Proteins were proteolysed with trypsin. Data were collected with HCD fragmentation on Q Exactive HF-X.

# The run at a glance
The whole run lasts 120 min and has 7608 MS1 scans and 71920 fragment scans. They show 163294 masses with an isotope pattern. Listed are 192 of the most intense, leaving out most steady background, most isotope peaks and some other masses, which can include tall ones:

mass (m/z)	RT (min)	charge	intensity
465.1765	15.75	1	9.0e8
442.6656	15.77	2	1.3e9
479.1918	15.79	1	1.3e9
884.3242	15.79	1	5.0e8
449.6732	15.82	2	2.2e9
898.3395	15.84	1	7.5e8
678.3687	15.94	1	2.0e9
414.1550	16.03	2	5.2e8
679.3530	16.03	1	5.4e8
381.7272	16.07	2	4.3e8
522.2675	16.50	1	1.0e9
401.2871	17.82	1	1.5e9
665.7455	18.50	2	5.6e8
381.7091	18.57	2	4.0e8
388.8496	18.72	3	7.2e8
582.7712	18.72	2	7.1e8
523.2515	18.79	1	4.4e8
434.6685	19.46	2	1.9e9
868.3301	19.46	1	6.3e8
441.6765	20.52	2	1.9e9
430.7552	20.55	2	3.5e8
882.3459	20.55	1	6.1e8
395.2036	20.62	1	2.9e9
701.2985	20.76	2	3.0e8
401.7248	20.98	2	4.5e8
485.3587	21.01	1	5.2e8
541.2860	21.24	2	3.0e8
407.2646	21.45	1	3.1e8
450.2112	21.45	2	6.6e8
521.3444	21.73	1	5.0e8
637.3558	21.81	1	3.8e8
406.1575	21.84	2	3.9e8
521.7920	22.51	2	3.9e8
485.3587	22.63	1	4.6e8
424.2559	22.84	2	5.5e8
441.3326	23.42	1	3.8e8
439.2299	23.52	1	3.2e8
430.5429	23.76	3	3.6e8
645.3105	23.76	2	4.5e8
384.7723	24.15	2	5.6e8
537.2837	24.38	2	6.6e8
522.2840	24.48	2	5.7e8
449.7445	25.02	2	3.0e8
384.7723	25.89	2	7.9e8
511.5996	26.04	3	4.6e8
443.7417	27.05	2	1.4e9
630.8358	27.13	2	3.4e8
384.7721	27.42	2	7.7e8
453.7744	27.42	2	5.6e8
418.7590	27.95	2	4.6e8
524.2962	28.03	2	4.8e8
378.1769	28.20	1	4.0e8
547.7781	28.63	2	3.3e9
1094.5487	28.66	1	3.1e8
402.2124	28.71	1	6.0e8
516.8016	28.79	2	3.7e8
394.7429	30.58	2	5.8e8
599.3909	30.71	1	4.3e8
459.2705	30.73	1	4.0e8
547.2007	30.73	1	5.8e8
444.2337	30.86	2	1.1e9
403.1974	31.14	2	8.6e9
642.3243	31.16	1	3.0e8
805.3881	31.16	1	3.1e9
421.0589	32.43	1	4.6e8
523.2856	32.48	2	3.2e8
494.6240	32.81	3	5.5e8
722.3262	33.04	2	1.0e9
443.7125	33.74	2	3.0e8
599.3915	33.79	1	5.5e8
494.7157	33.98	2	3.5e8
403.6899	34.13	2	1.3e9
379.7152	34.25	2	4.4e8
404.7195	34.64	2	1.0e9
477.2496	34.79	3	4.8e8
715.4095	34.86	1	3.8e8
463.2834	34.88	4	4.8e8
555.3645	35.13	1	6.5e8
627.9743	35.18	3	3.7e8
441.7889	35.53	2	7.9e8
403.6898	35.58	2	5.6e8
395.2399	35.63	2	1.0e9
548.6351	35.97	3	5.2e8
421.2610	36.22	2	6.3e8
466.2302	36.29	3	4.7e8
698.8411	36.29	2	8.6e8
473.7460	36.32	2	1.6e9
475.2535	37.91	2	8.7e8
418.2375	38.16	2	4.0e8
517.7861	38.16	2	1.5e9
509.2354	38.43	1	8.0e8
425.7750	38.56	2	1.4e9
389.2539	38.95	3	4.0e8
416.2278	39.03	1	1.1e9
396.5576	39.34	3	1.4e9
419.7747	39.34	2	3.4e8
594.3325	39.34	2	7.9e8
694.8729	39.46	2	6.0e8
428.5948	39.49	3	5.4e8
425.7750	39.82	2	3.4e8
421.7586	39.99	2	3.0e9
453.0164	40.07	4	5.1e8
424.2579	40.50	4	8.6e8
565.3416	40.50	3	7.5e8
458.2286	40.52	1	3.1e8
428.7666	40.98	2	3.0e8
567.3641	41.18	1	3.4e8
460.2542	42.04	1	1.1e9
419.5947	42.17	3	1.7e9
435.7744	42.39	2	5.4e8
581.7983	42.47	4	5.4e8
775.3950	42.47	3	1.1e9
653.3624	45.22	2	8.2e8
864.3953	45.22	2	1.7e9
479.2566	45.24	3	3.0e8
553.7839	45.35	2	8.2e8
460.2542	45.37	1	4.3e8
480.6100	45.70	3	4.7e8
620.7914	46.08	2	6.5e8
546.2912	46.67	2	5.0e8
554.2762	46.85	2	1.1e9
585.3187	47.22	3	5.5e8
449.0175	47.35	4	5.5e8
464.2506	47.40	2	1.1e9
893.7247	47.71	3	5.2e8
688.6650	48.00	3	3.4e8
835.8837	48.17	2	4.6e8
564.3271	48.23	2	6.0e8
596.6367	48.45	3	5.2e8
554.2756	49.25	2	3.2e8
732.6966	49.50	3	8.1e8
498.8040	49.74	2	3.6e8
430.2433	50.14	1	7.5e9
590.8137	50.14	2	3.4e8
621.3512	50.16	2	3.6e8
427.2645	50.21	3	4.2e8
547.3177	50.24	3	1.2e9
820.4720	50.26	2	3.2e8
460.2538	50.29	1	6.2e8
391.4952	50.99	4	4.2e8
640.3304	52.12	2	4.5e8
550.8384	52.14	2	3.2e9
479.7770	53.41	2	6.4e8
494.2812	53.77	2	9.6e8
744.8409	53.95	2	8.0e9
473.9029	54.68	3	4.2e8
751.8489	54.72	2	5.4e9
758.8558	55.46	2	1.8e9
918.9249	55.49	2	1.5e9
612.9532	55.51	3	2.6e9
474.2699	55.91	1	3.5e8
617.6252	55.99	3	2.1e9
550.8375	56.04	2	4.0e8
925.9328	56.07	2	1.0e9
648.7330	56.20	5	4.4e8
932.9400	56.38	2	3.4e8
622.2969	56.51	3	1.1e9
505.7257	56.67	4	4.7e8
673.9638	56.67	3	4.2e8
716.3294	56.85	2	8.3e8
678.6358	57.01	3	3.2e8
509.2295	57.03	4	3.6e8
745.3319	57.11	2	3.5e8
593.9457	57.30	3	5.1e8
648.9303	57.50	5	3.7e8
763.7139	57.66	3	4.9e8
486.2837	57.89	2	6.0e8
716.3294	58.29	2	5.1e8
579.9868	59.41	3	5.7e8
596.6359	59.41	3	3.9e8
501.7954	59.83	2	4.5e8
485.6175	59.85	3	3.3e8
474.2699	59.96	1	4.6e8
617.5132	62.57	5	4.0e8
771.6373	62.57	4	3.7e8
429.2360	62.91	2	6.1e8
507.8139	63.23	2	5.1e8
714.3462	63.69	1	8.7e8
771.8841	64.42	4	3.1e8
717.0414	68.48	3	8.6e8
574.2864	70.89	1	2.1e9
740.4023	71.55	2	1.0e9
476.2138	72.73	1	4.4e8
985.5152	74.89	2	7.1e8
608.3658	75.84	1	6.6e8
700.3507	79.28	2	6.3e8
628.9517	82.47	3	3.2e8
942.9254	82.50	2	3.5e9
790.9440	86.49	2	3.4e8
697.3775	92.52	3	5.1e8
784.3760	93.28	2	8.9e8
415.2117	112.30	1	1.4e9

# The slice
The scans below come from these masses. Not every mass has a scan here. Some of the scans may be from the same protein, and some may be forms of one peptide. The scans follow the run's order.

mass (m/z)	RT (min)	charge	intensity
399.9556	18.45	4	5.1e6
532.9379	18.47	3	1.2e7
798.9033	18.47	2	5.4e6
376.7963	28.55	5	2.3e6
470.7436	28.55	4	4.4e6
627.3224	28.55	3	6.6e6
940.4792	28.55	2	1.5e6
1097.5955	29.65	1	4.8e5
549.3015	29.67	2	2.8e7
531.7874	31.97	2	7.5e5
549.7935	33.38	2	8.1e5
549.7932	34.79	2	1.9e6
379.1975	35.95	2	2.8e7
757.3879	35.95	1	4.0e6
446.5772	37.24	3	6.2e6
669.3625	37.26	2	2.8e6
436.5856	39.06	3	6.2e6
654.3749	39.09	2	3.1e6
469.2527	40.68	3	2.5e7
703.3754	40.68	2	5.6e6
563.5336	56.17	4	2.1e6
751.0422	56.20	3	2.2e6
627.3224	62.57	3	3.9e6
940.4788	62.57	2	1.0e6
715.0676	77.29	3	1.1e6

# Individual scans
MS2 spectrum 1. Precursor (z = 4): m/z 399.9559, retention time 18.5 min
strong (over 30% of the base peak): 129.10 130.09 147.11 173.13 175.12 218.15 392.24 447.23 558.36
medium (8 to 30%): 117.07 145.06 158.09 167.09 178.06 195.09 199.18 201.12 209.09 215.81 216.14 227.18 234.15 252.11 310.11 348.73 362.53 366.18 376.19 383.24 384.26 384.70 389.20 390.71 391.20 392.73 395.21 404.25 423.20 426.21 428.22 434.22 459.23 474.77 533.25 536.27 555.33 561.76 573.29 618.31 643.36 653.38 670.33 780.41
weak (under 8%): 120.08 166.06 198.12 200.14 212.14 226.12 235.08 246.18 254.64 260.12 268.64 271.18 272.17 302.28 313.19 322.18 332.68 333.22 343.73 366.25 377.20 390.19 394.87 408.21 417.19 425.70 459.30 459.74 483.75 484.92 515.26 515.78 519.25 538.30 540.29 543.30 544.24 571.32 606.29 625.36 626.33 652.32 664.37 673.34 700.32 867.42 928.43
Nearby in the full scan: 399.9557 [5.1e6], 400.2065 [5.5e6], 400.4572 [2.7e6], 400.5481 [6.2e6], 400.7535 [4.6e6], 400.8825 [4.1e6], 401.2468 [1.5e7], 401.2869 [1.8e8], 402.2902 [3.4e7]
ID: GSLGHDIHHPRGDAK 99%
Fragment annotation:
a2: 117.07
y1-H2O: 129.10
y1-NH3: 130.09
b2: 145.06
y1: 147.11
y3 2+: 167.09
y2-H2O: 200.14
y2-NH3: 201.12
y2: 218.15
int(GHD): 310.11
y6 2+: 322.18
int(HDI): 366.18
y7 2+: 390.71
int(LGHD): 423.20
int(PRGD): 426.21
y11 3+: 428.22
b5-H2O: 434.22
y12 3+: 447.23
y13 3+: 484.92
y9 2+: 515.78
y10 2+: 573.29
y6-NH3: 626.33
y6: 643.36
y12 2+: 670.33
y7: 780.41

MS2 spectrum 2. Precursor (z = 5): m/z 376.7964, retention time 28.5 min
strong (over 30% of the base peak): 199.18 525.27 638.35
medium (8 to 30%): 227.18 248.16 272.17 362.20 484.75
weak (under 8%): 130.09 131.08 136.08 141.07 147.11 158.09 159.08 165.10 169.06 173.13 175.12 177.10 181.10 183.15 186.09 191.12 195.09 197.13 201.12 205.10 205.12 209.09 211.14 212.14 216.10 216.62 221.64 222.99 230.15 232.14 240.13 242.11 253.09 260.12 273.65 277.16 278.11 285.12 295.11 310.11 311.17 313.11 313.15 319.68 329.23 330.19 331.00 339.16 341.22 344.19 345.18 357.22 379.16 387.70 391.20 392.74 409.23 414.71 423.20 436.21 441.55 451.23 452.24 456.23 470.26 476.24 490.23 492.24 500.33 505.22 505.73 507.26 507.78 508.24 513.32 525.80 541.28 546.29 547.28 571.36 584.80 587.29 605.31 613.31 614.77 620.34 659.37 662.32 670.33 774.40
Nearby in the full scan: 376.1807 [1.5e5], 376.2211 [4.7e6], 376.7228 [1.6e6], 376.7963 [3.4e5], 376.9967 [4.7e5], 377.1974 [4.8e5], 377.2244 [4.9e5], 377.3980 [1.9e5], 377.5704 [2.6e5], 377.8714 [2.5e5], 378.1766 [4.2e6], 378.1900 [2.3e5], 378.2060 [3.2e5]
ID: SATPIANGSLGHDIHHPR 99%
Fragment annotation:
a2: 131.08
b2-H2O: 141.07
y1-NH3: 158.09
b2: 159.08
y1: 175.12
y3 2+: 205.12
b3-H2O: 242.11
b3: 260.12
y2: 272.17
y4 2+: 273.65
y5 2+: 330.19
b4-H2O: 339.16
y6 2+: 387.70
y3: 409.23
b5-H2O: 452.24
y7 2+: 456.23
b5: 470.26
y8 2+: 484.75
y9 2+: 541.28
y4: 546.29
y10 2+: 584.80
y11 2+: 613.31
y5: 659.37
y12 2+: 670.33
y6: 774.40

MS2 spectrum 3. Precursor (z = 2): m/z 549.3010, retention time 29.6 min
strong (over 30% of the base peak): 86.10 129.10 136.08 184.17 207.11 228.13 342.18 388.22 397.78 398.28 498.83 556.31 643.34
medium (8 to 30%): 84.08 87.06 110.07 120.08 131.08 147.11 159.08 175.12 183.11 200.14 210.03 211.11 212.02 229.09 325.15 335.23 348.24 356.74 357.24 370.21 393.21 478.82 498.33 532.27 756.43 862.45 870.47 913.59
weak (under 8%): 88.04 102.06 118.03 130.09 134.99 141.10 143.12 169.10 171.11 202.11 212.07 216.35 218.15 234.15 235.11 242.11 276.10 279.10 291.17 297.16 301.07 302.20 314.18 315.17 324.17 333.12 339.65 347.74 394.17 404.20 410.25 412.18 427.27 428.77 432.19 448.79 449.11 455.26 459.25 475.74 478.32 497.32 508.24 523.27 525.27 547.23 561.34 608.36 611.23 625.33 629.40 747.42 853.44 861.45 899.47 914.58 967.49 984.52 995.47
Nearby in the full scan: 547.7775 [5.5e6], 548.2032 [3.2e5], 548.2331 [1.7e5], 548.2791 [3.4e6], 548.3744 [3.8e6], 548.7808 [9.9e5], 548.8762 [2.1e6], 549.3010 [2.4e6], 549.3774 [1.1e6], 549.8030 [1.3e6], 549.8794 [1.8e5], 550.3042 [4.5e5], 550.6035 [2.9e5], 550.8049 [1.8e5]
ID: LNNLSPAPGSK 99%
Fragment annotation:
K-NH3 immonium: 84.08
L/I immonium: 86.10
N immonium: 87.06
y1-H2O: 129.10
y1-NH3: 130.09
int(PA-CO): 141.10
y1: 147.11
int(PA): 169.10
a2: 200.14
b2-NH3: 211.11
b2: 228.13
int(NN): 229.09
y2: 234.15
int(PGS): 242.11
y3: 291.17
int(NLS-H2O): 297.16
a3: 314.18
int(NLS): 315.17
b3-H2O: 324.17
b3-NH3: 325.15
b3: 342.18
y4-H2O: 370.21
y4: 388.22
a4: 427.27
b4: 455.26
b5-NH3: 525.27
y6: 556.31
y7-H2O: 625.33
y7: 643.34
y8: 756.43
y9-NH3: 853.44
y9: 870.47
y10-NH3: 967.49
y10: 984.52

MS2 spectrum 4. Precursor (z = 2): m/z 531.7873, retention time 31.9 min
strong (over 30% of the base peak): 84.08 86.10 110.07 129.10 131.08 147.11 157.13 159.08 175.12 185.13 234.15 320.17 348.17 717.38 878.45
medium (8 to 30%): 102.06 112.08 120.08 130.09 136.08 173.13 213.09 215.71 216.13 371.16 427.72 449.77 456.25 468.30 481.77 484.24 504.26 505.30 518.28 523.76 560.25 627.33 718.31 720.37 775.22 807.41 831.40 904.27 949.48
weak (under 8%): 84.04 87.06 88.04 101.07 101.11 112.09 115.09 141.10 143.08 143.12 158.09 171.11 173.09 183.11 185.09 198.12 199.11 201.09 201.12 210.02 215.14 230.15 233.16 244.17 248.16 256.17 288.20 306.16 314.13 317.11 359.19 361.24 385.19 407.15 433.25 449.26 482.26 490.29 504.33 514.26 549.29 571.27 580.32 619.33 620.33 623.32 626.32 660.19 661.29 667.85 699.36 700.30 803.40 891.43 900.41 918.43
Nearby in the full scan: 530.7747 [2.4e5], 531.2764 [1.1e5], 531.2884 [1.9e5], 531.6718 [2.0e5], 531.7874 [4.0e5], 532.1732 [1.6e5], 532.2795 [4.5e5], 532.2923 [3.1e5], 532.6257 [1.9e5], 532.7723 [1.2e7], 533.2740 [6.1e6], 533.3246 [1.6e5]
ID: IADTVSDLTK 65%; or another sequence or form 35%
Fragment annotation:
K-NH3 immonium: 84.08
L/I immonium: 86.10
D immonium: 88.04
K immonium: 101.11
y1-H2O: 129.10
y1-NH3: 130.09
y1: 147.11
a2: 157.13
b2: 185.13
y2-H2O: 230.15
y2: 248.16
y3: 361.24
b5-H2O: 482.26
y8: 878.45
y9: 949.48

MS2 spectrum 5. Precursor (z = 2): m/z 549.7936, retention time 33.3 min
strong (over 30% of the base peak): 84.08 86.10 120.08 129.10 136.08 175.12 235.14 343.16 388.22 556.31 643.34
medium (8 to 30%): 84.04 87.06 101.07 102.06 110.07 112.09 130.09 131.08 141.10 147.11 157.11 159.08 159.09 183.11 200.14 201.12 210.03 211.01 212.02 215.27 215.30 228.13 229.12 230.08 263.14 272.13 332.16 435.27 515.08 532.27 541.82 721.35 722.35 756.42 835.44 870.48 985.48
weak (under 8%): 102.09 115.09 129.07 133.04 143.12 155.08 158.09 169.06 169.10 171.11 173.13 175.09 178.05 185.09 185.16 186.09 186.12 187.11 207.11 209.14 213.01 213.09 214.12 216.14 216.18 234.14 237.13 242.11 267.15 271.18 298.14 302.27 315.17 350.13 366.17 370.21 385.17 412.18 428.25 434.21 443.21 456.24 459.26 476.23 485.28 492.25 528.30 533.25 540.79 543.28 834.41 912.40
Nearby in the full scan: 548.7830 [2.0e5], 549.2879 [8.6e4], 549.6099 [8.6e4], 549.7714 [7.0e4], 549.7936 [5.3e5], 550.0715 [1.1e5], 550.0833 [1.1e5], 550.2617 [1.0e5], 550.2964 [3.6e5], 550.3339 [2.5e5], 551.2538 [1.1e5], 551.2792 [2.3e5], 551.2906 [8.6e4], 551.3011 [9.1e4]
Compared with scan 3, this peptide measures about 0.99 Da heavier. Recurring here: scan 3's y1, y2, y4, y6, y7, y8 and y9. Moved by the same mass: scan 3's b2 to 229.12, b3 to 343.16, b4 to 456.24, y10 to 985.48.
ID: LN[+0.9840]NLSPAPGSK 95%
Fragment annotation:
K-NH3 immonium: 84.08
L/I immonium: 86.10
N immonium: 87.06
y1-H2O: 129.10
y1-NH3: 130.09
y1: 147.11
a2: 201.12
y2-H2O: 216.14
b2: 229.12
y2: 234.14
int(PGS): 242.11
a3: 315.17
b3: 343.16
y4-H2O: 370.21
y4: 388.22
a4: 428.25
b4: 456.24
y5: 459.26
parent-H2O 2+: 540.79
b5: 543.28
y6: 556.31
y7: 643.34
y8: 756.42
y9: 870.48
y10: 985.48

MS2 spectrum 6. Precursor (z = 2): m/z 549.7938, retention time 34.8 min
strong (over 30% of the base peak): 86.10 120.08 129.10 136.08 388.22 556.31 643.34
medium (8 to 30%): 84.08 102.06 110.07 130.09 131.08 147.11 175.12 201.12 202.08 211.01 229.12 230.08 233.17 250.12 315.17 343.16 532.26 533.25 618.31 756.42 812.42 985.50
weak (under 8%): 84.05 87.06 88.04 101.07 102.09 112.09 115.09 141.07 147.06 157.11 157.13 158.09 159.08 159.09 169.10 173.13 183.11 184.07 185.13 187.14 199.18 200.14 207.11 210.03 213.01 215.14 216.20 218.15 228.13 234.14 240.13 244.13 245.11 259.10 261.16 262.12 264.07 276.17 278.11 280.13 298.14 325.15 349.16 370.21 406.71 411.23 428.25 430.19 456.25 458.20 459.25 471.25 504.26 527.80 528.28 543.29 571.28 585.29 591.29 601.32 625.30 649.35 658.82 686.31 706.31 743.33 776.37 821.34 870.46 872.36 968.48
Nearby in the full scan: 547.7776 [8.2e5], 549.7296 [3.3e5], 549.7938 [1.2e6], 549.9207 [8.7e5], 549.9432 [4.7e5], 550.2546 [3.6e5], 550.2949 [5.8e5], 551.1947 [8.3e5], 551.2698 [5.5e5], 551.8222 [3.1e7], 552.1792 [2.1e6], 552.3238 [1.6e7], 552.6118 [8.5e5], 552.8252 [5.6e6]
Same precursor as scan 5. The peaks in common include that scan's y2, y4, y5, y6, y7, y8, y9 and y10.
ID: LN[+0.9840]NLSPAPGSK 95%
Fragment annotation:
K-NH3 immonium: 84.08
L/I immonium: 86.10
N immonium: 87.06
y1-H2O: 129.10
y1-NH3: 130.09
y1: 147.11
a2: 201.12
b2: 229.12
y2: 234.14
a3: 315.17
b3-H2O: 325.15
b3: 343.16
y4-H2O: 370.21
y4: 388.22
a4: 428.25
int(N[+0.9840]NLS): 430.19
b4: 456.25
y5: 459.25
y6: 556.31
y7: 643.34
y8: 756.42
y9: 870.46
y10-NH3: 968.48
y10: 985.50

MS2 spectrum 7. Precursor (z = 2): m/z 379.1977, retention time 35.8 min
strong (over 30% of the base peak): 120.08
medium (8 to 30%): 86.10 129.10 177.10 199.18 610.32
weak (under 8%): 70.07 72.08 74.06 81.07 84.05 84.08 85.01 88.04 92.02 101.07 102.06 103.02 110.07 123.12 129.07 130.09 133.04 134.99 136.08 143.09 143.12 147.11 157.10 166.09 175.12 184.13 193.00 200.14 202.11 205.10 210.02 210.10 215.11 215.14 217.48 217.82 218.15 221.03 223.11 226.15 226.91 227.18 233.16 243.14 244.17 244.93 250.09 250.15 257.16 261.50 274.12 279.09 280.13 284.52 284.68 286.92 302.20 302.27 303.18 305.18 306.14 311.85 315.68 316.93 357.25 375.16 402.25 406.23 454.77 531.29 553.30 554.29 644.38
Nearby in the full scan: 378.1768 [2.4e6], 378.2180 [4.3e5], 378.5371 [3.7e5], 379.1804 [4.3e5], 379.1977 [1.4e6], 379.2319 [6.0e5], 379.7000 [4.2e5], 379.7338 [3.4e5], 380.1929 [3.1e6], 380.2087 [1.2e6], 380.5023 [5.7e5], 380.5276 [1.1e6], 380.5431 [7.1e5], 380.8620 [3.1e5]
ID: FGFTSAK 99%
Fragment annotation:
T immonium: 74.06
K-NH3 immonium: 84.08
F immonium: 120.08
y1-H2O: 129.10
y1-NH3: 130.09
y1: 147.11
a2: 177.10
y2-H2O: 200.14
b2: 205.10
y2: 218.15
y3: 305.18
int(GFT): 306.14
y4: 406.23
y5: 553.30
y6: 610.32

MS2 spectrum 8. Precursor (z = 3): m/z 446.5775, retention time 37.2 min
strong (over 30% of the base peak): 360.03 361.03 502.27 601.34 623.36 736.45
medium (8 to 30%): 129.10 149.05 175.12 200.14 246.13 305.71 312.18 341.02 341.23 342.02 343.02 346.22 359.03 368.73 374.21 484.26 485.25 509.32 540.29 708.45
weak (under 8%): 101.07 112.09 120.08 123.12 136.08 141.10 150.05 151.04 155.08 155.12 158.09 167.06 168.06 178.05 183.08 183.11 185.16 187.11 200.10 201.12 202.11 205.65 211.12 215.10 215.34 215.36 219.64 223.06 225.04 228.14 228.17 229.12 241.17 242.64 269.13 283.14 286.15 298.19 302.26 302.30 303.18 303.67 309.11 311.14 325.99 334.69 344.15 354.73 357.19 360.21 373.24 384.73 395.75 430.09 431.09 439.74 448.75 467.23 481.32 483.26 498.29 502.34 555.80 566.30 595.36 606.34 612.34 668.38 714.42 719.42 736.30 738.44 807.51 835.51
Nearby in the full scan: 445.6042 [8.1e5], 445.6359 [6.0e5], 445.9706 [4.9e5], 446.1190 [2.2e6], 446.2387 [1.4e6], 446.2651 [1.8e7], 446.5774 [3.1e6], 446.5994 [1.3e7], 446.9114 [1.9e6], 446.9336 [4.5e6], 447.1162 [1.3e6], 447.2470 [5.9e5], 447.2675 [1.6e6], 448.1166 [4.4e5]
ID: NLDVEVKGPGPGR 90%
Fragment annotation:
R-NH3 immonium: 112.09
y1-NH3: 158.09
y1: 175.12
a2: 200.14
b2: 228.14
y7 2+: 334.69
y9-H2O 2+: 439.74
y9 2+: 448.75
y5: 483.26
y10 2+: 498.29
y6: 540.29
y11 2+: 555.80
y12 2+: 612.34
y7: 668.38
Likely also present: ARLPANLVQAQR, 3+, precursor 446.27. Ions: y2 303.18, b3 341.23, y3 374.21, y4 502.27, b5 509.32, y5 601.34, b6 623.36, y6 714.42, b7 736.45, b8 835.51

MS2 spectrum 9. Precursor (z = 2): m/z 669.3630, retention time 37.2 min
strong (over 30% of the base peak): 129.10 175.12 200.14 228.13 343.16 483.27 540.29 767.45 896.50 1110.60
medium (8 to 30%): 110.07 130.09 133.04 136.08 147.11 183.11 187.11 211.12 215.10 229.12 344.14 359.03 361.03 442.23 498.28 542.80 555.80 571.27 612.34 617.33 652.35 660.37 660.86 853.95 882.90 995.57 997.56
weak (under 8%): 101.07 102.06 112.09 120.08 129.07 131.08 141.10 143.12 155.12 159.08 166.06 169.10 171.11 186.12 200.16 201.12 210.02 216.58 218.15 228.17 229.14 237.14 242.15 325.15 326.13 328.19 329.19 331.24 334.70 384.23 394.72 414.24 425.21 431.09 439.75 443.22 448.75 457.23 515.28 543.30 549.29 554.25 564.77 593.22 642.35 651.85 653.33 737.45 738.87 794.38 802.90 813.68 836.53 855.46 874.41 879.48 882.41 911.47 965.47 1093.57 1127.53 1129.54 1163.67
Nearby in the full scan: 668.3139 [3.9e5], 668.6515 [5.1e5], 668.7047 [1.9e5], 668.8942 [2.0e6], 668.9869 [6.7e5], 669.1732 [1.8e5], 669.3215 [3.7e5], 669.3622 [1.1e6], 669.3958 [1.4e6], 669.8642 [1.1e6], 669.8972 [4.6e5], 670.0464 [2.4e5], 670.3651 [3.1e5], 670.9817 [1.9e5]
Same neutral mass as scan 8, at another charge and at about the same time. The peaks in common include that scan's y1, y5, y6, y7 2+, y9 2+, y10 2+, y11 2+ and y12 2+.
ID: NLDVEVKGPGPGR 99%
Fragment annotation:
E immonium: 102.06
R-NH3 immonium: 112.09
y1: 175.12
int(KG): 186.12
int(DV-CO): 187.11
a2: 200.14
int(DV): 215.10
b2: 228.13
int(VK): 228.17
b2 isotope: 229.14
b3-H2O: 325.15
b3-NH3: 326.13
int(LDV): 328.19
y3: 329.19
y7 2+: 334.70
b3: 343.16
int(DVE): 344.14
y8 2+: 384.23
a4: 414.24
b4-NH3: 425.21
y9-H2O 2+: 439.75
b4: 442.23
y9 2+: 448.75
int(LDVE): 457.23
y5: 483.27
y10 2+: 498.28
y6: 540.29
b5-NH3: 554.25
y11 2+: 555.80
b5: 571.27
y12 2+: 612.34
parent-NH3 2+: 660.86
y8: 767.45
b8: 855.46
y9: 896.50
y10: 995.57
y11-NH3: 1093.57
y11: 1110.60

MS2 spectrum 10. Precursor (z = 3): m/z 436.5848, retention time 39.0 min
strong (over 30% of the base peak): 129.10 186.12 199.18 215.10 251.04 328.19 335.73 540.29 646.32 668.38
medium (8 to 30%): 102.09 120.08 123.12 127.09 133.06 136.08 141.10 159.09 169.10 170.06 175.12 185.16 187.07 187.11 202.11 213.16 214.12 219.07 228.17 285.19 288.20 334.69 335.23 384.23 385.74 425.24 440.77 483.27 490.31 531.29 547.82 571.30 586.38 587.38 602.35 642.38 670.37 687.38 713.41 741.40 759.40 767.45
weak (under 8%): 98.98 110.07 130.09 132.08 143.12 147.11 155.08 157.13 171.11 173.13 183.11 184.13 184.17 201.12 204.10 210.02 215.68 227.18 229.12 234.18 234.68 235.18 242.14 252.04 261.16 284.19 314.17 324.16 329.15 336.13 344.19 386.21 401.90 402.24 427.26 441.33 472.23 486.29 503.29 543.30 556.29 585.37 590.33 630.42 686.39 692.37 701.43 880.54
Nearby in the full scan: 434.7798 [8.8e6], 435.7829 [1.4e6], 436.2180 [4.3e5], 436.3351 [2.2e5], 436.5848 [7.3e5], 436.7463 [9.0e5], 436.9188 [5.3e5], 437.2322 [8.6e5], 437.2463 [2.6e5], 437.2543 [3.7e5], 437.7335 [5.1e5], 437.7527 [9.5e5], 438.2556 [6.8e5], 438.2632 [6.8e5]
ID: NVDVLVKGPGPGR 99%
Fragment annotation:
y1: 175.12
a2: 186.12
b2: 214.12
y5 2+: 242.14
int(VDV): 314.17
int(DVL): 328.19
b3: 329.15
y7 2+: 334.69
y8 2+: 384.23
int(VDVL): 427.26
y9 2+: 440.77
y5: 483.27
y10 2+: 490.31
y6: 540.29
y11 2+: 547.82
y7: 668.38
y8: 767.45
y9: 880.54

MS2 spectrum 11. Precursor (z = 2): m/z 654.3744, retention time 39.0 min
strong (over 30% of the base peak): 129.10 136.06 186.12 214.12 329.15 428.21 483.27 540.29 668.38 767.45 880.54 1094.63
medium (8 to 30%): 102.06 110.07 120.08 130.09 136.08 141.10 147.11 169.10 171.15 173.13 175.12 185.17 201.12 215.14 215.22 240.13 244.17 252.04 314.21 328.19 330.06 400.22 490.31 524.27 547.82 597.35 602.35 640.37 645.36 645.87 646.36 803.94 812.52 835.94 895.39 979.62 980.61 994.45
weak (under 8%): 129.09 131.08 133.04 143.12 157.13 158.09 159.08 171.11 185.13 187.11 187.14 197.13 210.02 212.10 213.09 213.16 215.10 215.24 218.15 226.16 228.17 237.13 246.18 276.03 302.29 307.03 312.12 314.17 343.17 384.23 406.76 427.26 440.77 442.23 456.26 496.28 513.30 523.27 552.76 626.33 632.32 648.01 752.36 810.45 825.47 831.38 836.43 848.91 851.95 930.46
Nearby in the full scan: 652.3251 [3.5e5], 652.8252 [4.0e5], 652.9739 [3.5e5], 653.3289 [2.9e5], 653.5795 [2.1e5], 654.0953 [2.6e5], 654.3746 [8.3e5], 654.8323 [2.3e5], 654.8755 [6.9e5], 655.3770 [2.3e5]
Same neutral mass as scan 10, at another charge and at about the same time. Shared peaks include scan 10's y6, y7, y8, y8 2+, y9, y9 2+, y10 2+ and y11 2+.
ID: NVDVLVKGPGPGR 99%
Fragment annotation:
y1-NH3: 158.09
y1: 175.12
int(VL-CO): 185.17
a2: 186.12
int(VD-CO): 187.11
int(GPG): 212.10
int(VL): 213.16
b2: 214.12
int(VD): 215.10
int(VK): 228.17
b3-NH3: 312.12
int(VDV): 314.17
int(DVL): 328.19
b3: 329.15
y8 2+: 384.23
a4: 400.22
int(VDVL): 427.26
b4: 428.21
y9 2+: 440.77
y5: 483.27
y10 2+: 490.31
b5-NH3: 524.27
y6: 540.29
y11 2+: 547.82
y12 2+: 597.35
b6: 640.37
parent-H2O 2+: 645.36
parent-NH3 2+: 645.87
y7: 668.38
y8: 767.45
y9: 880.54
y10: 979.62
y11: 1094.63

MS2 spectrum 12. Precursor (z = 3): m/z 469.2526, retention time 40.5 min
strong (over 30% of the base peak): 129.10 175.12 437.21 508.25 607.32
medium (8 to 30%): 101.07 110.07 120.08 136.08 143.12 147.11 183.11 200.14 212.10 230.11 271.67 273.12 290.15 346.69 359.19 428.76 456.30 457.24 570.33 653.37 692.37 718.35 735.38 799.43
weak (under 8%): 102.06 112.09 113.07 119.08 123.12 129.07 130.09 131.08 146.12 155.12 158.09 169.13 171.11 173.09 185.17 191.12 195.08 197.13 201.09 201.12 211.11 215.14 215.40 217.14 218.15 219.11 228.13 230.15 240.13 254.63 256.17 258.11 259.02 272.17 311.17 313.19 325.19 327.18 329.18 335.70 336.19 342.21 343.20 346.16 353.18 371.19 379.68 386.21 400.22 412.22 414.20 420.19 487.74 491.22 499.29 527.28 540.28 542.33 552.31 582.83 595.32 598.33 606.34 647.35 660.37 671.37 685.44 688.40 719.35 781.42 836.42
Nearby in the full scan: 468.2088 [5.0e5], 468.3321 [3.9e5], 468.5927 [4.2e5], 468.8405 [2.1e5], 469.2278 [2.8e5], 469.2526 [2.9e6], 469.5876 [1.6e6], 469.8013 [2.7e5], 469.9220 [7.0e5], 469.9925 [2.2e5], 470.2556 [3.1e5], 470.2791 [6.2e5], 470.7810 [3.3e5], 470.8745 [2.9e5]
ID: AKEAGITQVAFDR 99%
Fragment annotation:
Q immonium: 101.07
E immonium: 102.06
R-NH3 immonium: 112.09
F immonium: 120.08
int(AG): 129.07
int(GI-CO): 143.12
y1-NH3: 158.09
int(GI): 171.11
int(EA-CO): 173.09
y1: 175.12
b2-NH3: 183.11
int(IT-H2O): 197.13
b2: 200.14
int(EA): 201.09
int(TQ-H2O): 212.10
int(IT): 215.14
y3 2+: 219.11
int(QV): 228.13
int(TQ): 230.11
y4 2+: 254.63
int(EAG): 258.11
y2-NH3: 273.12
y2: 290.15
b3-H2O: 311.17
int(ITQ-H2O): 325.19
b7-H2O 2+: 327.18
b3: 329.18
b7 2+: 336.19
int(ITQ): 343.20
y6-H2O 2+: 359.19
int(EAGI): 371.19
int(KEAG): 386.21
b4: 400.22
y3-NH3: 420.19
y3: 437.21
b5: 457.24
y4-NH3: 491.22
y4: 508.25
a6: 542.33
b6-H2O: 552.31
b6: 570.33
y5: 607.32
b7-H2O: 653.37
b7: 671.37
y6-NH3: 718.35
y6: 735.38
b8-H2O: 781.42
b8: 799.43
y7: 836.42

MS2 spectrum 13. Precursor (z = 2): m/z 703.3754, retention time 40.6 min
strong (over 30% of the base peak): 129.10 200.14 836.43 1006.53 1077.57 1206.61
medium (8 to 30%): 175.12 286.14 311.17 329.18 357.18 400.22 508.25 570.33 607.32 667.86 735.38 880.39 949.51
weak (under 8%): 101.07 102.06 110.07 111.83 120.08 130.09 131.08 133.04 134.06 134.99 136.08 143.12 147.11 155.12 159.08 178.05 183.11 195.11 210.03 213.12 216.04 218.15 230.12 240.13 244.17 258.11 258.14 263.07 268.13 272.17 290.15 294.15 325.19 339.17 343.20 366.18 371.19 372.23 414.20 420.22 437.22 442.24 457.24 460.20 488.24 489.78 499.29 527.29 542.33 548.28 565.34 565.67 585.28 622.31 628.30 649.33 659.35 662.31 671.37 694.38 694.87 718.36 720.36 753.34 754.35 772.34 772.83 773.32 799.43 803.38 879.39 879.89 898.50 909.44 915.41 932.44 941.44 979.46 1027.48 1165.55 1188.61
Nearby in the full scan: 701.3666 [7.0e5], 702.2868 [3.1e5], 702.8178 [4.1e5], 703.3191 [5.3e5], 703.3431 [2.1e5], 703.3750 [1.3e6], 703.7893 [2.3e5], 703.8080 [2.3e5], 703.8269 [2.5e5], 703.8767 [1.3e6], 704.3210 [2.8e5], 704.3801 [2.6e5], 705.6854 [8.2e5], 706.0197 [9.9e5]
The same neutral mass as scan 12, at another charge and at about the same time. The peaks in common include that scan's b8, y1, y2, y3, y4, y5, y6 and y7.
ID: AKEAGITQVAFDR 99%
Fragment annotation:
Q immonium: 101.07
E immonium: 102.06
F immonium: 120.08
y1: 175.12
b2-NH3: 183.11
b2: 200.14
int(TQ): 230.12
int(KE-H2O): 240.13
int(EAG): 258.11
int(KE): 258.14
y2: 290.15
b3-H2O: 311.17
int(ITQ-H2O): 325.19
b3: 329.18
int(ITQ): 343.20
int(EAGI): 371.19
a4: 372.23
b4: 400.22
y3: 437.22
b5: 457.24
y4: 508.25
a6: 542.33
b6: 570.33
y5: 607.32
y12 2+: 667.86
b7: 671.37
parent-NH3 2+: 694.87
y6-NH3: 718.36
y6: 735.38
b8: 799.43
y7: 836.43
b9: 898.50
y8: 949.51
y9: 1006.53
y10: 1077.57
y11-H2O: 1188.61
y11: 1206.61

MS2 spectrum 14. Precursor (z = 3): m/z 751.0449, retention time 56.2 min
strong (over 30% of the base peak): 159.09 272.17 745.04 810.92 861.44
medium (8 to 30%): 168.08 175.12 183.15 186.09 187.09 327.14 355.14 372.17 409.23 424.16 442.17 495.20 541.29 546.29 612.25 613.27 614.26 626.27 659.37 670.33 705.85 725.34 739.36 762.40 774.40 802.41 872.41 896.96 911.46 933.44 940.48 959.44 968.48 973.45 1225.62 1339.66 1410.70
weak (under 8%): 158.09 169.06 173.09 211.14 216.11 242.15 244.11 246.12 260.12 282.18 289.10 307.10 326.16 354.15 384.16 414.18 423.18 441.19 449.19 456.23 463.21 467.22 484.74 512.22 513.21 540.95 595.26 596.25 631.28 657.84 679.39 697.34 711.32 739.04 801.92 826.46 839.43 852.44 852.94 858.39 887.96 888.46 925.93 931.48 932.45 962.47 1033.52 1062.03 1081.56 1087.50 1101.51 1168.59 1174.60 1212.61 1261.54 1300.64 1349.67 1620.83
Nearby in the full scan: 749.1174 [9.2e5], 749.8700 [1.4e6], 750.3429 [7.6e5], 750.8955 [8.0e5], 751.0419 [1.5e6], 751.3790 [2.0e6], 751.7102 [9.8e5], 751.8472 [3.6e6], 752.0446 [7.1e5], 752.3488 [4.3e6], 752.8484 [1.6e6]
Relative to scan 2, the neutral mass is about 371.17 Da heavier. The peaks in common include that scan's y3, y4, y5, y6, y7 2+, y8 2+, y9 2+ and y12 2+. Moved by the same mass: scan 2's b3 to 631.28 (b6 here).
ID: QGWSATPIANGSLGHDIHHPR 99%
Fragment annotation:
a2: 158.09
W immonium: 159.09
b2-H2O: 168.08
b2-NH3: 169.06
int(AT): 173.09
y1: 175.12
int(PI-CO): 183.15
b2: 186.09
int(PI): 211.14
int(GW-CO): 216.11
int(GW): 244.11
int(SAT): 260.12
y2: 272.17
int(PIA): 282.18
b3-H2O: 354.15
b3-NH3: 355.14
b3: 372.17
y3: 409.23
b4-H2O: 441.19
b4-NH3: 442.17
y7 2+: 456.23
y8 2+: 484.74
b5-H2O: 512.22
b5-NH3: 513.21
y9 2+: 541.29
y4: 546.29
b6-H2O: 613.27
b6-NH3: 614.26
b6: 631.28
y5: 659.37
y12 2+: 670.33
y13-NH3 2+: 697.34
y13 2+: 705.85
b15 2+: 739.36
parent-H2O 3+: 745.04
y14 2+: 762.40
y6: 774.40
y15-H2O 2+: 801.92
y15-NH3 2+: 802.41
y15 2+: 810.92
y16-H2O 2+: 852.44
y16-NH3 2+: 852.94
y16 2+: 861.44
y17-H2O 2+: 887.96
y17-NH3 2+: 888.46
y17 2+: 896.96
y7: 911.46
y18-H2O 2+: 931.48
y18 2+: 940.48
y8: 968.48
y19 2+: 1033.52
y20 2+: 1062.03
y9: 1081.56
y10: 1168.59
y11: 1225.62
y12: 1339.66
y13: 1410.70
y15: 1620.83

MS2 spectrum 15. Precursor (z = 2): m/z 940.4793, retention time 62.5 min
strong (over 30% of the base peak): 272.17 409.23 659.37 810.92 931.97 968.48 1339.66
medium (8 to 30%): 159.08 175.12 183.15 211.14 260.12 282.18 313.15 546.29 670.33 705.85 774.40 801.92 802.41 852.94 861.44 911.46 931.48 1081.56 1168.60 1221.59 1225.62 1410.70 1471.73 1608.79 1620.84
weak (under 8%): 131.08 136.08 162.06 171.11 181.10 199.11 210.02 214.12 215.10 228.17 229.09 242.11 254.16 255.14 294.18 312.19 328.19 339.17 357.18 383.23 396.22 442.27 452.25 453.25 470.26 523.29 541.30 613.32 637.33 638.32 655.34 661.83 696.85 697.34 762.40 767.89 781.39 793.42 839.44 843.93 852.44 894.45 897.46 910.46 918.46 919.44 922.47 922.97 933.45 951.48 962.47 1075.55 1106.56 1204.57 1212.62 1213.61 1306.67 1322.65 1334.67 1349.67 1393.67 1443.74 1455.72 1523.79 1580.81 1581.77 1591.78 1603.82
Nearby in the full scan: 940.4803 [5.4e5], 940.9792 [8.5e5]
The same neutral mass as scan 2, at another charge, but 34 min later. Recurring here: scan 2's y1, y2, y3, y4, y5, y6, y11 2+ and y12 2+.
ID: SATPIANGSLGHDIHHPR 99%
Fragment annotation:
a2: 131.08
b2: 159.08
int(LG): 171.11
y1: 175.12
int(TP-H2O): 181.10
int(PI-CO): 183.15
int(TP): 199.11
int(PI): 211.14
b3-H2O: 242.11
y2-H2O: 254.16
y2-NH3: 255.14
b3: 260.12
y2: 272.17
int(PIA): 282.18
int(TPI-H2O): 294.18
int(TPI): 312.19
b4-H2O: 339.17
b4: 357.18
int(ATPI): 383.23
int(PIAN): 396.22
y3: 409.23
a5: 442.27
b5-H2O: 452.25
int(PIANG): 453.25
b5: 470.26
b6-H2O: 523.29
b6: 541.30
y4: 546.29
y11 2+: 613.32
b7-H2O: 637.33
b7-NH3: 638.32
b7: 655.34
y5: 659.37
y12-NH3 2+: 661.83
y12 2+: 670.33
y13-H2O 2+: 696.85
y13-NH3 2+: 697.34
y13 2+: 705.85
y14 2+: 762.40
y6: 774.40
y15-H2O 2+: 801.92
y15-NH3 2+: 802.41
y15 2+: 810.92
y16-H2O 2+: 852.44
y16-NH3 2+: 852.94
y16 2+: 861.44
y7: 911.46
parent-H2O 2+: 931.48
parent-NH3 2+: 931.97
y8: 968.48
y9: 1081.56
b12: 1106.56
y10: 1168.60
b13-NH3: 1204.57
b13: 1221.59
y11: 1225.62
y12-NH3: 1322.65
b14: 1334.67
y12: 1339.66
y13-NH3: 1393.67
y13: 1410.70
a15: 1443.74
b15: 1471.73
y14: 1523.79
y15-NH3: 1603.82
b16: 1608.79
y15: 1620.84

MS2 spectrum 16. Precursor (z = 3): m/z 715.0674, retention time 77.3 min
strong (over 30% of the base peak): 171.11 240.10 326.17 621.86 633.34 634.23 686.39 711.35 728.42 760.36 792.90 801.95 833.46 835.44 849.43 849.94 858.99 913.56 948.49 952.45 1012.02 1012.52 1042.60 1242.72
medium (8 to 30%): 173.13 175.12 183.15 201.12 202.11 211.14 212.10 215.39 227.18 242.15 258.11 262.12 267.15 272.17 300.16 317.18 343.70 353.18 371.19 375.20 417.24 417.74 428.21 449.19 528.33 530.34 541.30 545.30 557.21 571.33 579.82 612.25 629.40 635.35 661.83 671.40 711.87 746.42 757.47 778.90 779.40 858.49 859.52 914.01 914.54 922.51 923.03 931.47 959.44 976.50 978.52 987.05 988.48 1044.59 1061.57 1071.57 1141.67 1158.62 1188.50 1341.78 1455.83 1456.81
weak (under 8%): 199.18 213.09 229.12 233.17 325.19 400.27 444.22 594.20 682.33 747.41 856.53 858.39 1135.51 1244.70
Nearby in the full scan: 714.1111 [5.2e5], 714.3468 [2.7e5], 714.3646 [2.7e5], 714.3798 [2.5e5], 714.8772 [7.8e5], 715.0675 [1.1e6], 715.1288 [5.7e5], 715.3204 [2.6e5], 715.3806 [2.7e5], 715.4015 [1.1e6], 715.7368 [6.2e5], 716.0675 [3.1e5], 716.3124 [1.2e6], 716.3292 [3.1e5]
ID: AVEQLFNVTVEGVQVLNRK 99%
Fragment annotation:
b2: 171.11
b3: 300.16
int(EQL-H2O): 353.18
int(EQL): 371.19
int(LFN): 375.20
b4: 428.21
y4: 530.34
b5: 541.30
y10 2+: 571.33
y11 2+: 621.86
y12 2+: 671.40
y13 2+: 728.42
y6: 757.47
y14 2+: 801.95
y7: 856.53
y15 2+: 858.49
y15 2+ isotope: 858.99
y8: 913.56
y16-NH3 2+: 914.01
y17-NH3 2+: 978.52
y17 2+: 987.05
y9: 1042.60
y10: 1141.67
y11: 1242.72
y12: 1341.78
y13: 1455.83

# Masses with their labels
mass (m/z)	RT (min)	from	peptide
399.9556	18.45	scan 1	GSLGHDIHHPRGDAK
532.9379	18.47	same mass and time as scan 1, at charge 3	GSLGHDIHHPRGDAK
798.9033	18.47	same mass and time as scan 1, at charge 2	GSLGHDIHHPRGDAK
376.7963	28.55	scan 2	SATPIANGSLGHDIHHPR
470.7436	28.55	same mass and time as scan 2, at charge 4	SATPIANGSLGHDIHHPR
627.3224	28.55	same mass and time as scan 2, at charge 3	SATPIANGSLGHDIHHPR
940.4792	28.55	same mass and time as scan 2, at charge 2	SATPIANGSLGHDIHHPR
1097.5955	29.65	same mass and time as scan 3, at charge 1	LNNLSPAPGSK
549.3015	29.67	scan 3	LNNLSPAPGSK
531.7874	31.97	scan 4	IADTVSDLTK (uncertain)
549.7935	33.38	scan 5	LN[+0.9840]NLSPAPGSK
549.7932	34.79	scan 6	LN[+0.9840]NLSPAPGSK
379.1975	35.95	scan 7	FGFTSAK
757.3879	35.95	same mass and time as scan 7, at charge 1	FGFTSAK
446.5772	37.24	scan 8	NLDVEVKGPGPGR
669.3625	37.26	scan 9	NLDVEVKGPGPGR
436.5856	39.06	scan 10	NVDVLVKGPGPGR
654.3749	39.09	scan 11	NVDVLVKGPGPGR
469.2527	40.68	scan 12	AKEAGITQVAFDR
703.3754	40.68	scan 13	AKEAGITQVAFDR
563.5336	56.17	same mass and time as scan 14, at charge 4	QGWSATPIANGSLGHDIHHPR
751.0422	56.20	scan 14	QGWSATPIANGSLGHDIHHPR
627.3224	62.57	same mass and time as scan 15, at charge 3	SATPIANGSLGHDIHHPR
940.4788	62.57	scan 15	SATPIANGSLGHDIHHPR
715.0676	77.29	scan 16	AVEQLFNVTVEGVQVLNRK